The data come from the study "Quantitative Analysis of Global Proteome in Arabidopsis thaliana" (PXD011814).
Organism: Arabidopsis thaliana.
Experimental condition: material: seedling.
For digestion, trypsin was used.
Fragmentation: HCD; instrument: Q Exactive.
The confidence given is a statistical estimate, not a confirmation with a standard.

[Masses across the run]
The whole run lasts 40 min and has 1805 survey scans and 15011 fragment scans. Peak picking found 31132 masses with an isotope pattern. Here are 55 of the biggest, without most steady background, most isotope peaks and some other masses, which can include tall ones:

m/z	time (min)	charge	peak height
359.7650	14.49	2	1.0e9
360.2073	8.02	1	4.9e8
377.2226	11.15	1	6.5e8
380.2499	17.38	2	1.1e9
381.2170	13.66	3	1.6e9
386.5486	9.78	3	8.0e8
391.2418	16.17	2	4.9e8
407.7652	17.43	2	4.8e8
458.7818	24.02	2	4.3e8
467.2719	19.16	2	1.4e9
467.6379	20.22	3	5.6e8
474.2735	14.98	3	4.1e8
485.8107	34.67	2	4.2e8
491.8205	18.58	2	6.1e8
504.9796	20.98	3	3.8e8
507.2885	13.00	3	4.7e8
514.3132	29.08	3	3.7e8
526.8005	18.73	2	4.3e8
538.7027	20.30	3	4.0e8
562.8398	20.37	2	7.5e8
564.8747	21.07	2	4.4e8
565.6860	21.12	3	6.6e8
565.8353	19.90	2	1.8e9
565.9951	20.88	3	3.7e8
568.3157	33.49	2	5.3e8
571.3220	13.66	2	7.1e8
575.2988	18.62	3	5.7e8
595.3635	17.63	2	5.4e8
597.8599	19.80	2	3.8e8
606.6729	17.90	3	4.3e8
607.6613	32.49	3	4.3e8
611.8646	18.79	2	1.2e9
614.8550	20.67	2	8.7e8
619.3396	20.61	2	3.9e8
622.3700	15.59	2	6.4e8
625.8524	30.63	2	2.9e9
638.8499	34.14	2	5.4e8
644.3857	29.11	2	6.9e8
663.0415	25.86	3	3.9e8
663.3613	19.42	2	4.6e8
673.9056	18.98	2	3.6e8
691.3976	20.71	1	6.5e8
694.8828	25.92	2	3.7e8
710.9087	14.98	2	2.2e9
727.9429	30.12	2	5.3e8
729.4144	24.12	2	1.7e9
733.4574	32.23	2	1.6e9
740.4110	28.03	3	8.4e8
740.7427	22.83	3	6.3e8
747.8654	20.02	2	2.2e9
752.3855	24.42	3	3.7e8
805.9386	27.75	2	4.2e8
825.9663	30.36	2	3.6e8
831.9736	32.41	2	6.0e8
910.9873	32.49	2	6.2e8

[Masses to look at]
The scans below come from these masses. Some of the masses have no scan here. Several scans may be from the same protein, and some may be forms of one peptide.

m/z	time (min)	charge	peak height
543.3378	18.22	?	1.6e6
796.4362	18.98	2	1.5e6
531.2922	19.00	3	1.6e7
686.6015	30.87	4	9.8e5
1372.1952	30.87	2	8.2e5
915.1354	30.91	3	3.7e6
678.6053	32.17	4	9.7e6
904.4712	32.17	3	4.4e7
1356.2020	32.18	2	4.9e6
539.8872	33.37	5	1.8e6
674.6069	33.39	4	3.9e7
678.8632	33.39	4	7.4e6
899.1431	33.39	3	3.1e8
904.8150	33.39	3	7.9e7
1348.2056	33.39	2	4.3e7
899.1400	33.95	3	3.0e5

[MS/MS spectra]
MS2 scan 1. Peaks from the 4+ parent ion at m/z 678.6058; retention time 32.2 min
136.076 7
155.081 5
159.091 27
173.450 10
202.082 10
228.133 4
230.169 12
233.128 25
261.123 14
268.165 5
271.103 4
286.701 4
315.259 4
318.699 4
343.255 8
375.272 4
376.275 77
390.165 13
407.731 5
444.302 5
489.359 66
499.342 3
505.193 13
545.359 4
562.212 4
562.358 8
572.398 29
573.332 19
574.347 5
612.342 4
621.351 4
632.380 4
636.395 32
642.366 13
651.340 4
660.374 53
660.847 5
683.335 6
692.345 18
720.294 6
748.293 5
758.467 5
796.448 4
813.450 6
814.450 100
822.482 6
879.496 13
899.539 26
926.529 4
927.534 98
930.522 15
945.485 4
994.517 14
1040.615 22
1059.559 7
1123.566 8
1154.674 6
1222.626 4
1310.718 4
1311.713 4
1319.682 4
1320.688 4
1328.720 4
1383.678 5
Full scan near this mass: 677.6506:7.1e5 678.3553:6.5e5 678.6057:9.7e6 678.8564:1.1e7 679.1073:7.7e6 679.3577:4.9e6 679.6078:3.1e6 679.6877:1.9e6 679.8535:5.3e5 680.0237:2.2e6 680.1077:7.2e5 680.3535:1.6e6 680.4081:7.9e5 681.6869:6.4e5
Assigned peaks: 376.275 y1, 489.359 y2, 636.395 y3, 318.699 y3++, 822.482 y4, 879.496 y5, 994.517 y6, 1123.566 y7, 1383.678 y9, 692.345 y9++, 343.255 b1, 444.302 b2, 660.374 b4, 814.450 b6, 927.534 b7, 1040.615 b8, 1154.674 b9, 1328.720 b11, 572.398 y3-CH4SO, 286.701 y3-CH4SO++, 930.522 y6-CH4SO, 1222.626 y8-CH4SO, 1319.682 y9-CH4SO, 683.335 y9-H2O++, 642.366 b4-H2O, 796.448 b6-H2O, 1310.718 b11-H2O, 1311.713 b11-NH3, 315.259 a1, 632.380 a4, 899.539 a7, 155.081 int PG, 202.082 int NS, 228.133 int IN, 233.128 int PY-CO, 261.123 int PY, 268.165 int PGL, 390.165 int PYE, 505.193 int PYED, 562.212 int PYEDG, 748.293 int PYEDGW, 136.076 imm Y, 159.091 imm W, 230.169 intact tag, 1320.688 y9-CH4SO M+1
Proposed sequence: [TMT6plex]-LTESPGLINSSPYEDGWM[Oxidation]IK[TMT6plex] - secure, 99%

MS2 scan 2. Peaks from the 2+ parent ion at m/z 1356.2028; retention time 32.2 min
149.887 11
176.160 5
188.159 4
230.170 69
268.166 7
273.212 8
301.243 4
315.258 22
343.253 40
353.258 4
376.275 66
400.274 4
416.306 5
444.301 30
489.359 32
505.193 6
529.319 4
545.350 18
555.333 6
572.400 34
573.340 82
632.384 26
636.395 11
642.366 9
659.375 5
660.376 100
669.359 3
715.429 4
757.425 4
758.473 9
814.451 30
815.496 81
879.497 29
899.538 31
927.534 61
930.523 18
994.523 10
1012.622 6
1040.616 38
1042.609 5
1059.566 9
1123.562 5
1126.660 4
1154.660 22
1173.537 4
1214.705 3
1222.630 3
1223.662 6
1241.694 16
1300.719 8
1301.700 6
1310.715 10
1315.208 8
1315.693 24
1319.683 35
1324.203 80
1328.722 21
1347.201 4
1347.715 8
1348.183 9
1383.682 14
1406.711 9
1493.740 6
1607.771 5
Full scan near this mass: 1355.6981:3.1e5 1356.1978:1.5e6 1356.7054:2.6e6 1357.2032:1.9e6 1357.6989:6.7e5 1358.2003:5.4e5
The same neutral mass as scan 1, in a different charge state and at about the same time. The peaks in common include scan 1's b11, y1, y2, y3, y5, y6, y7 and y9.
Assigned peaks: 376.275 y1, 489.359 y2, 636.395 y3, 879.497 y5, 994.523 y6, 1123.562 y7, 1383.682 y9, 343.253 b1, 444.301 b2, 573.340 b3, 660.376 b4, 757.425 b5, 814.451 b6, 927.534 b7, 1040.616 b8, 1154.660 b9, 1241.694 b10, 1328.722 b11, 572.400 y3-CH4SO, 758.473 y4-CH4SO, 815.496 y5-CH4SO, 930.523 y6-CH4SO, 1059.566 y7-CH4SO, 1222.630 y8-CH4SO, 1319.683 y9-CH4SO, 1406.711 y10-CH4SO, 1493.740 y11-CH4SO, 555.333 b3-H2O, 642.366 b4-H2O, 1310.715 b11-H2O, 315.258 a1, 416.306 a2, 545.350 a3, 632.384 a4, 899.538 a7, 1012.622 a8, 1126.660 a9, 1324.203 prec-CH4SO++, 1347.201 prec-H2O++, 268.166 int PGL, 505.193 int PYED, 230.170 intact tag, 1347.715 prec-H2O++ M+1
Proposed sequence: [TMT6plex]-LTESPGLINSSPYEDGWM[Oxidation]IK[TMT6plex] - secure, 99%

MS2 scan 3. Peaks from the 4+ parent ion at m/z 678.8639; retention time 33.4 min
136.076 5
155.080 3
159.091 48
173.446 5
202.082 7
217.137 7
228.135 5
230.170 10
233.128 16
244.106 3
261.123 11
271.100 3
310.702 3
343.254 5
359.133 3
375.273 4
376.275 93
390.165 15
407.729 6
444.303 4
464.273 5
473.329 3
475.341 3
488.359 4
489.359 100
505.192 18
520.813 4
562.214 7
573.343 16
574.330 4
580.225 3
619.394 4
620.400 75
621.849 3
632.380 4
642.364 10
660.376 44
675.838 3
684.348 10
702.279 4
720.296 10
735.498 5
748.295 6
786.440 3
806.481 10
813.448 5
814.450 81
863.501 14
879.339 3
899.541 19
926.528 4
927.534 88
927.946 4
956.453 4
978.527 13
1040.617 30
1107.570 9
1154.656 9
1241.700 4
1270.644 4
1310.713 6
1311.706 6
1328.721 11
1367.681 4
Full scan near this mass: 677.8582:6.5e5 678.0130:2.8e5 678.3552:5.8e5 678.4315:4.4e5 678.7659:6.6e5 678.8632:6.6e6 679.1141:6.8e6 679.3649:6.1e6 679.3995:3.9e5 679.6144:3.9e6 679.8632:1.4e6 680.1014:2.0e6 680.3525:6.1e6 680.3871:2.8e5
Assigned peaks: 376.275 y1, 489.359 y2, 620.400 y3, 310.702 y3++, 806.481 y4, 863.501 y5, 978.527 y6, 1107.570 y7, 1270.644 y8, 343.254 b1, 444.303 b2, 573.343 b3, 660.376 b4, 814.450 b6, 927.534 b7, 1040.617 b8, 1154.656 b9, 1241.700 b10, 1328.721 b11, 642.364 b4-H2O, 1310.713 b11-H2O, 1311.706 b11-NH3, 632.380 a4, 899.541 a7, 155.080 int PG, 202.082 int NS, 228.135 int IN, 244.106 int GW, 359.133 int DGW, 136.076 imm Y, 159.091 imm W, 230.170 intact tag
Proposed sequence: [TMT6plex]-LTESPGLINSSP[Oxidation]YEDGWMIK[TMT6plex] picked at isotope +1 - probable, 90%

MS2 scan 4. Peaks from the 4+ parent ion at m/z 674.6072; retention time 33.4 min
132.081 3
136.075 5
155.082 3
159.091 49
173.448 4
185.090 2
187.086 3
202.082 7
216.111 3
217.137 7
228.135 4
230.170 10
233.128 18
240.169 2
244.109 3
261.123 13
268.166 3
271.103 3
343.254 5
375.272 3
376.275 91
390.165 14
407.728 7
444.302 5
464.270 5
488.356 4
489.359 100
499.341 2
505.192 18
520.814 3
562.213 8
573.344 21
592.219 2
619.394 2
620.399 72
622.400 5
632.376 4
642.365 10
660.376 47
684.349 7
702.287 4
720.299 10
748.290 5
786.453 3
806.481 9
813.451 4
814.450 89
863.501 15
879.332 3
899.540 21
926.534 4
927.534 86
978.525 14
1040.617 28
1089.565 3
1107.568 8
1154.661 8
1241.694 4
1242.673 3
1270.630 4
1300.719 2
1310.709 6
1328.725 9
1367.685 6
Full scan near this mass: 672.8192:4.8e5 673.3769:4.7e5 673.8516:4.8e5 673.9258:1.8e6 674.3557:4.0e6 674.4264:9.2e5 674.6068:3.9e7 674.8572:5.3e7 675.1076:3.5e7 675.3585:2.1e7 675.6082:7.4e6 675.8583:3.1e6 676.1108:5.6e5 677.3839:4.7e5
Compared with scan 2, this peptide measures about 15.99 Da lighter. Shared peaks include scan 2's b6, b7, b8, b9, b10, b11, y1 and y2. Shifted by that mass: that scan's y3 to 620.399, y5 to 863.501, y6 to 978.525, y7 to 1107.568, y9 to 1367.685.
Assigned peaks: 376.275 y1, 489.359 y2, 620.399 y3, 806.481 y4, 863.501 y5, 978.525 y6, 1107.568 y7, 1270.630 y8, 1367.685 y9, 684.349 y9++, 343.254 b1, 444.302 b2, 573.344 b3, 660.376 b4, 814.450 b6, 927.534 b7, 1040.617 b8, 1154.661 b9, 1241.694 b10, 1328.725 b11, 1089.565 y7-H2O, 642.365 b4-H2O, 1310.709 b11-H2O, 786.453 a6, 899.540 a7, 155.082 int PG, 185.090 int SP, 202.082 int NS, 216.111 int GW-CO, 228.135 int IN, 233.128 int PY-CO, 244.109 int GW, 261.123 int PY, 268.166 int PGL, 390.165 int PYE, 505.192 int PYED, 562.213 int PYEDG, 748.290 int PYEDGW, 136.075 imm Y, 159.091 imm W, 230.170 intact tag
Proposed sequence: [TMT6plex]-LTESPGLINSSPYEDGWMIK[TMT6plex] - secure, 99%

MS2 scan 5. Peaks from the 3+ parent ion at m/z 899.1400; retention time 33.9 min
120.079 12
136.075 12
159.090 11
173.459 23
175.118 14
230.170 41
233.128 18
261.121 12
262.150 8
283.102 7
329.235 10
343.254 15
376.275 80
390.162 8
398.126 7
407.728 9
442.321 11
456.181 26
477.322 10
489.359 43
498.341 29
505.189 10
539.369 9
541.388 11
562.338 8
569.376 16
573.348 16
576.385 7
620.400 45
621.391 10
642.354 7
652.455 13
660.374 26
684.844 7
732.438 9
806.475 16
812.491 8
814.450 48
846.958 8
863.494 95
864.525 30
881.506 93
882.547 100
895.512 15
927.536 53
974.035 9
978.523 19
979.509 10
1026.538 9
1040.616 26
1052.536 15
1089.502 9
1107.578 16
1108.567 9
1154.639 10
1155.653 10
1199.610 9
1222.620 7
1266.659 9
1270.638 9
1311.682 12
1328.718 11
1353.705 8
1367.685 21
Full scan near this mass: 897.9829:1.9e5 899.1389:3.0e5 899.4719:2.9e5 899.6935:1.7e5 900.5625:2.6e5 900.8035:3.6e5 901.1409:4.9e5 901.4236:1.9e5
The same neutral mass as scan 4, in a different charge state. Shared peaks include that scan's y2, y3, y4, y5, y6, y7, y8 and y9.
Assigned peaks: 376.275 y1, 489.359 y2, 620.400 y3, 806.475 y4, 863.494 y5, 978.523 y6, 1107.578 y7, 1270.638 y8, 1367.685 y9, 343.254 b1, 573.348 b3, 660.374 b4, 814.450 b6, 927.536 b7, 1040.616 b8, 1328.718 b11, 1311.682 b11-NH3, 233.128 int PY-CO, 261.121 int PY, 390.162 int PYE, 505.189 int PYED, 136.075 imm Y, 159.090 imm W, 230.170 intact tag
Proposed sequence: [TMT6plex]-LTESPGLINSSPYEDGWMIK[TMT6plex] - secure, 99%

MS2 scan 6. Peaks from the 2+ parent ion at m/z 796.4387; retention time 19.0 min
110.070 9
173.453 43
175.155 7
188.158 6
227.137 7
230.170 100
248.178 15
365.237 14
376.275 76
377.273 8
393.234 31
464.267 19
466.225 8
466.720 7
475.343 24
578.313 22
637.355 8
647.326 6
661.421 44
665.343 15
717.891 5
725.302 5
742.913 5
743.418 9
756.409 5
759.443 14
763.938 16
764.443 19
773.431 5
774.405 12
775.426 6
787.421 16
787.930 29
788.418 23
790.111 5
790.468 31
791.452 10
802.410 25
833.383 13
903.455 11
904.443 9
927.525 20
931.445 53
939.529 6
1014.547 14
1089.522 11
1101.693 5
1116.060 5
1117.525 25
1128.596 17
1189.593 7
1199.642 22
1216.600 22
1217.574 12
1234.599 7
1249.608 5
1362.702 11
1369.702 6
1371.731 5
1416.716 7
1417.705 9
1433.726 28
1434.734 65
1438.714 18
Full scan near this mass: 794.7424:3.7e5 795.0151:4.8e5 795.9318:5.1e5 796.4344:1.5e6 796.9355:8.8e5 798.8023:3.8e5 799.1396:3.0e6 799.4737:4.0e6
Assigned peaks: 376.275 y1, 475.343 y2, 661.421 y3, 790.468 y4, 927.525 y5, 1014.547 y6, 1128.596 y7, 1199.642 y8, 393.234 b1, 464.267 b2, 578.313 b3, 665.343 b4, 802.410 b5, 931.445 b6, 466.225 b6++, 1117.525 b7, 1216.600 b8, 773.431 y4-NH3, 647.326 b4-H2O, 365.237 a1, 774.405 a5, 903.455 a6, 1089.522 a7, 787.421 prec-H2O++, 787.930 prec-NH3++, 110.070 imm H, 230.170 intact tag
Proposed sequence: [TMT6plex]-YANSHEWVK[TMT6plex] - secure, 99%

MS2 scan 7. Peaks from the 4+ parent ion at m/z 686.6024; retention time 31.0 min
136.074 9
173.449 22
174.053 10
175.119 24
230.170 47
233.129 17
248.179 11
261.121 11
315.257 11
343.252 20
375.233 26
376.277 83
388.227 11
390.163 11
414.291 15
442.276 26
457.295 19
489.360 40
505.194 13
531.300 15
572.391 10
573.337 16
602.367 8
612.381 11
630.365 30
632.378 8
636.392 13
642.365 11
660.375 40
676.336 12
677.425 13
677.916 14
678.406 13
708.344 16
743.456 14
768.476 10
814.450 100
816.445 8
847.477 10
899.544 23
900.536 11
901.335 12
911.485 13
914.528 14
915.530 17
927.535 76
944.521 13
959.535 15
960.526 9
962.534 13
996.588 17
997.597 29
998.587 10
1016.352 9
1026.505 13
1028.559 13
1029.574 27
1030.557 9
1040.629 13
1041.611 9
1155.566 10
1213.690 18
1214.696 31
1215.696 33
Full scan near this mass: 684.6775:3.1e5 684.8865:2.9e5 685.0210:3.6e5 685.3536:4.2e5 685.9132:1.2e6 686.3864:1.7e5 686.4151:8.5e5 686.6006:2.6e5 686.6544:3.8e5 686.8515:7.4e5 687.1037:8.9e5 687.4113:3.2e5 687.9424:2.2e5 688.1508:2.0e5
Relative to scan 1, this peptide measures about 31.99 Da heavier. The peaks in common include scan 1's b1, b4, b6, b7, b8, y1, y2 and y3. Shifted by that mass, divided by the ion's charge: scan 1's y5 to 911.485, y6 to 1026.505, y7 to 1155.566, y9++ to 708.344.
Assigned peaks: 376.277 y1, 489.360 y2, 636.392 y3, 911.485 y5, 1026.505 y6, 1155.566 y7, 708.344 y9++, 343.252 b1, 573.337 b3, 660.375 b4, 814.450 b6, 927.535 b7, 1040.629 b8, 676.336 y9-CH4SO++, 642.365 b4-H2O, 315.257 a1, 632.378 a4, 899.544 a7, 390.163 int PYE, 505.194 int PYED, 136.074 imm Y, 230.170 intact tag
Proposed sequence: [TMT6plex]-LTESPGLINSSPYEDGW[Dioxidation]M[Oxidation]IK[TMT6plex] - probable, 90%

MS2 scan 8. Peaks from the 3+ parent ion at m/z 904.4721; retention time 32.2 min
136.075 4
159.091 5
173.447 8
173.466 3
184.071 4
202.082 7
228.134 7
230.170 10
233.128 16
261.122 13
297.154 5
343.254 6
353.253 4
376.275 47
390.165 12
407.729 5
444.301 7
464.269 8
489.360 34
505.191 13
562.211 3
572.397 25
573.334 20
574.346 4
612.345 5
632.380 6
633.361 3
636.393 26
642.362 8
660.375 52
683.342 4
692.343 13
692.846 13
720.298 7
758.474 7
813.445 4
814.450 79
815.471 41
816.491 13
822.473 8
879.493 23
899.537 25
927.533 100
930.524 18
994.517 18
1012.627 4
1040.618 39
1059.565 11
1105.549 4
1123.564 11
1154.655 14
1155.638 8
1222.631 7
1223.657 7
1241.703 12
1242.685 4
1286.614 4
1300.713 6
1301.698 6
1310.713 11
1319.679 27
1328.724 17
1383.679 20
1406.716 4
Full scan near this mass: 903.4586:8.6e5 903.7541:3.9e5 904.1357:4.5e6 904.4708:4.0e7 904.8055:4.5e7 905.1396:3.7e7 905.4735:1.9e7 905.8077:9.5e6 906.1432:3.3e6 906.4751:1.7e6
Same neutral mass as scan 1, in a different charge state and at about the same time. The peaks in common include that scan's y2, y3, y4, y5, y6, y7, y9 and y9++.
Assigned peaks: 376.275 y1, 489.360 y2, 636.393 y3, 822.473 y4, 879.493 y5, 994.517 y6, 1123.564 y7, 1383.679 y9, 692.343 y9++, 343.254 b1, 444.301 b2, 660.375 b4, 814.450 b6, 927.533 b7, 1040.618 b8, 1154.655 b9, 1241.703 b10, 1328.724 b11, 572.397 y3-CH4SO, 758.474 y4-CH4SO, 930.524 y6-CH4SO, 1059.565 y7-CH4SO, 1105.549 y7-H2O, 1222.631 y8-CH4SO, 1319.679 y9-CH4SO, 683.342 y9-H2O++, 1406.716 y10-CH4SO, 642.362 b4-H2O, 1310.713 b11-H2O, 632.380 a4, 899.537 a7, 1012.627 a8, 184.071 int NS-H2O, 202.082 int NS, 228.134 int IN, 233.128 int PY-CO, 261.122 int PY, 390.165 int PYE, 505.191 int PYED, 562.211 int PYEDG, 136.075 imm Y, 159.091 imm W, 230.170 intact tag, 692.846 y9++ M+1
Proposed sequence: [TMT6plex]-LTESPGLINSSPYEDGWM[Oxidation]IK[TMT6plex] - secure, 99%

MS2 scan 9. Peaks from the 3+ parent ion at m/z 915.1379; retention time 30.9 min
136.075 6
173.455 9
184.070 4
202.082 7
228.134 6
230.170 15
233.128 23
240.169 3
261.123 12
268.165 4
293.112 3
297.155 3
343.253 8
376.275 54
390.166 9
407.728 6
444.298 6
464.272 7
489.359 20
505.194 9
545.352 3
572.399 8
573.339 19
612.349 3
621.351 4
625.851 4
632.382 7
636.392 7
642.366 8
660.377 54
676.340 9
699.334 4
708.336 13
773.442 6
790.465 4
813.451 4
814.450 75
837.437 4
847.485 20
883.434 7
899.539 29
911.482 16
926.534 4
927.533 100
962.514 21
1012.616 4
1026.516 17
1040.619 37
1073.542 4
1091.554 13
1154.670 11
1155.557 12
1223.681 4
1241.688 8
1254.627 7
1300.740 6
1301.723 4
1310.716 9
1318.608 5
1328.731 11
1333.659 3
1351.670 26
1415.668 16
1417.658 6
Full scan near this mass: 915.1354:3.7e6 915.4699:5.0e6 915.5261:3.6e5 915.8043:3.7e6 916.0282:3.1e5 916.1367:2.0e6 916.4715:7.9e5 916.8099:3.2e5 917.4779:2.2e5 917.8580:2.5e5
Same neutral mass as scan 7, in a different charge state and at about the same time. Recurring here: that scan's b8, y1, y2, y3, y5, y6, y7 and y9++.
Assigned peaks: 376.275 y1, 489.359 y2, 636.392 y3, 911.482 y5, 1026.516 y6, 1155.557 y7, 1318.608 y8, 1415.668 y9, 708.336 y9++, 343.253 b1, 444.298 b2, 573.339 b3, 660.377 b4, 814.450 b6, 927.533 b7, 1040.619 b8, 1154.670 b9, 1241.688 b10, 1328.731 b11, 572.399 y3-CH4SO, 790.465 y4-CH4SO, 837.437 y4-NH3, 847.485 y5-CH4SO, 962.514 y6-CH4SO, 1091.554 y7-CH4SO, 1351.670 y9-CH4SO, 676.340 y9-CH4SO++, 699.334 y9-H2O++, 642.366 b4-H2O, 1223.681 b10-H2O, 1310.716 b11-H2O, 545.352 a3, 632.382 a4, 899.539 a7, 1012.616 a8, 184.070 int NS-H2O, 202.082 int NS, 228.134 int IN, 233.128 int PY-CO, 261.123 int PY, 268.165 int PGL, 293.112 int YE, 390.166 int PYE, 505.194 int PYED, 136.075 imm Y, 230.170 intact tag
Proposed sequence: [TMT6plex]-LTESPGLINSSPYEDGW[Dioxidation]M[Oxidation]IK[TMT6plex] - probable, 90%

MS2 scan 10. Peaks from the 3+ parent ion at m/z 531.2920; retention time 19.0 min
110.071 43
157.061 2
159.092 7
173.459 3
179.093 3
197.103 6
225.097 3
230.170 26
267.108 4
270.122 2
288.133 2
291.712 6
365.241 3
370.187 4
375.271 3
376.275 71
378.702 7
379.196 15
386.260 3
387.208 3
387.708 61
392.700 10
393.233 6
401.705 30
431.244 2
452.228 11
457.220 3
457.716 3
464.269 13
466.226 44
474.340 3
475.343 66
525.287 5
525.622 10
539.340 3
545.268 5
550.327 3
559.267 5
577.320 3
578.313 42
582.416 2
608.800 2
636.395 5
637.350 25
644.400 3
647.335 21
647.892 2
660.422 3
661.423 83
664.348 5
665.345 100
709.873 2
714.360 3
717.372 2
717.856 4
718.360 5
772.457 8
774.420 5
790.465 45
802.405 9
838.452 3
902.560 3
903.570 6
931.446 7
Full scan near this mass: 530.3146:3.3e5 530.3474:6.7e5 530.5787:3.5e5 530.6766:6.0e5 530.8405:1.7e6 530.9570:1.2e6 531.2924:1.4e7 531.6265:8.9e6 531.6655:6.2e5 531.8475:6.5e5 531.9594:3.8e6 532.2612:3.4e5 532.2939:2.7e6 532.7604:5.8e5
Same neutral mass as scan 6, at another charge and at about the same time. The peaks in common include scan 6's b4, b5, b6, b6++, y1, y2, y3 and y4.
Assigned peaks: 376.275 y1, 475.343 y2, 661.423 y3, 790.465 y4, 393.233 b1, 464.269 b2, 578.313 b3, 665.345 b4, 802.405 b5, 401.705 b5++, 931.446 b6, 466.226 b6++, 559.267 b7++, 608.800 b8++, 644.400 y3-NH3, 772.457 y4-H2O, 647.335 b4-H2O, 392.700 b5-H2O++, 457.220 b6-H2O++, 457.716 b6-NH3++, 365.241 a1, 637.350 a4, 525.287 prec-H2O+++, 525.622 prec-NH3+++, 197.103 int SH-CO, 225.097 int SH, 267.108 int HE, 110.071 imm H, 159.092 imm W, 230.170 intact tag
Proposed sequence: [TMT6plex]-YANSHEWVK[TMT6plex] - secure, 99%

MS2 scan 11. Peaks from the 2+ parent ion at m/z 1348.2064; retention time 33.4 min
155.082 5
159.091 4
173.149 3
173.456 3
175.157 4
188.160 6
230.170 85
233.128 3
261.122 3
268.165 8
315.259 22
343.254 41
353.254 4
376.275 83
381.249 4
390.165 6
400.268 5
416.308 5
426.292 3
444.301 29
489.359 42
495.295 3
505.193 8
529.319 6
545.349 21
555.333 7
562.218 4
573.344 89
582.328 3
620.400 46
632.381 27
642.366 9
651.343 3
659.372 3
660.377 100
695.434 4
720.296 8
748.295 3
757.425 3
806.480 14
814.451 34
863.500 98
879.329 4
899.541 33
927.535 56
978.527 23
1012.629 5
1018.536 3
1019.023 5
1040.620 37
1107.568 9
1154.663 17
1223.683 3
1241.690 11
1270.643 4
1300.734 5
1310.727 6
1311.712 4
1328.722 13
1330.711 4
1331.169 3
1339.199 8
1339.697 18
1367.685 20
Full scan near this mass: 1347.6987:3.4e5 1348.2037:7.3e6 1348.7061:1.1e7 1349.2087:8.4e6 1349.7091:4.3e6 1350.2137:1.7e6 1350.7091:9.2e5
The same neutral mass as scan 5, in a different charge state. Shared peaks include scan 5's y2, y3, y4, y5, y6, y7, y8 and y9.
Assigned peaks: 376.275 y1, 489.359 y2, 620.400 y3, 806.480 y4, 863.500 y5, 978.527 y6, 1107.568 y7, 1270.643 y8, 1367.685 y9, 343.254 b1, 444.301 b2, 573.344 b3, 660.377 b4, 757.425 b5, 814.451 b6, 927.535 b7, 1040.620 b8, 1154.663 b9, 1241.690 b10, 1328.722 b11, 426.292 b2-H2O, 555.333 b3-H2O, 642.366 b4-H2O, 1223.683 b10-H2O, 315.259 a1, 416.308 a2, 545.349 a3, 632.381 a4, 899.541 a7, 1012.629 a8, 1300.734 a11, 1339.199 prec-H2O++, 1339.697 prec-NH3++, 155.082 int PG, 233.128 int PY-CO, 261.122 int PY, 268.165 int PGL, 381.249 int PGLI, 390.165 int PYE, 495.295 int PGLIN, 505.193 int PYED, 562.218 int PYEDG, 582.328 int PGLINS, 748.295 int PYEDGW, 159.091 imm W, 230.170 intact tag
Proposed sequence: [TMT6plex]-LTESPGLINSSPYEDGWMIK[TMT6plex] - secure, 99%

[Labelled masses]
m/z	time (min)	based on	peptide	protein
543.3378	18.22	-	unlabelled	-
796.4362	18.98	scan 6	[TMT6plex]-YANSHEWVK[TMT6plex]	GDH1 (or a close relative)
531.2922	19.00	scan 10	[TMT6plex]-YANSHEWVK[TMT6plex]	GDH1 (or a close relative)
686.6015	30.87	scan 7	[TMT6plex]-LTESPGLINSSPYEDGW[Dioxidation]M[Oxidation]IK[TMT6plex]	GDH1 (or a close relative)
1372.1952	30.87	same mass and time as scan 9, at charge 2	[TMT6plex]-LTESPGLINSSPYEDGW[Dioxidation]M[Oxidation]IK[TMT6plex]	GDH1 (or a close relative)
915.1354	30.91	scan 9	[TMT6plex]-LTESPGLINSSPYEDGW[Dioxidation]M[Oxidation]IK[TMT6plex]	GDH1 (or a close relative)
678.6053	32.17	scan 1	[TMT6plex]-LTESPGLINSSPYEDGWM[Oxidation]IK[TMT6plex]	GDH1 (or a close relative)
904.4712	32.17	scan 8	[TMT6plex]-LTESPGLINSSPYEDGWM[Oxidation]IK[TMT6plex]	GDH1 (or a close relative)
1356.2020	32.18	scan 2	[TMT6plex]-LTESPGLINSSPYEDGWM[Oxidation]IK[TMT6plex]	GDH1 (or a close relative)
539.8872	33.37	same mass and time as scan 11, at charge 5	[TMT6plex]-LTESPGLINSSPYEDGWMIK[TMT6plex]	GDH1 (or a close relative)
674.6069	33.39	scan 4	[TMT6plex]-LTESPGLINSSPYEDGWMIK[TMT6plex]	GDH1 (or a close relative)
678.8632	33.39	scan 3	[TMT6plex]-LTESPGLINSSP[Oxidation]YEDGWMIK[TMT6plex] picked at isotope +1	GDH1 (or a close relative)
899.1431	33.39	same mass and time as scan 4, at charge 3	[TMT6plex]-LTESPGLINSSPYEDGWMIK[TMT6plex]	GDH1 (or a close relative)
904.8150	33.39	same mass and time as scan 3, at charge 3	[TMT6plex]-LTESPGLINSSP[Oxidation]YEDGWMIK[TMT6plex] picked at isotope +1	GDH1 (or a close relative)
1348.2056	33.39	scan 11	[TMT6plex]-LTESPGLINSSPYEDGWMIK[TMT6plex]	GDH1 (or a close relative)
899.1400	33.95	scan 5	[TMT6plex]-LTESPGLINSSPYEDGWMIK[TMT6plex]	GDH1 (or a close relative)

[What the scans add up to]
- Scans 1, 2, 3, 4, 5, 6, 7, 8, 9, 10 and 11: 2 peptides of Glycine cleavage system H protein 1, mitochondrial (GDH1, P25855). These scans cover residues 43-51 and 117-136 of its 165 residues. Each could also come from a close relative.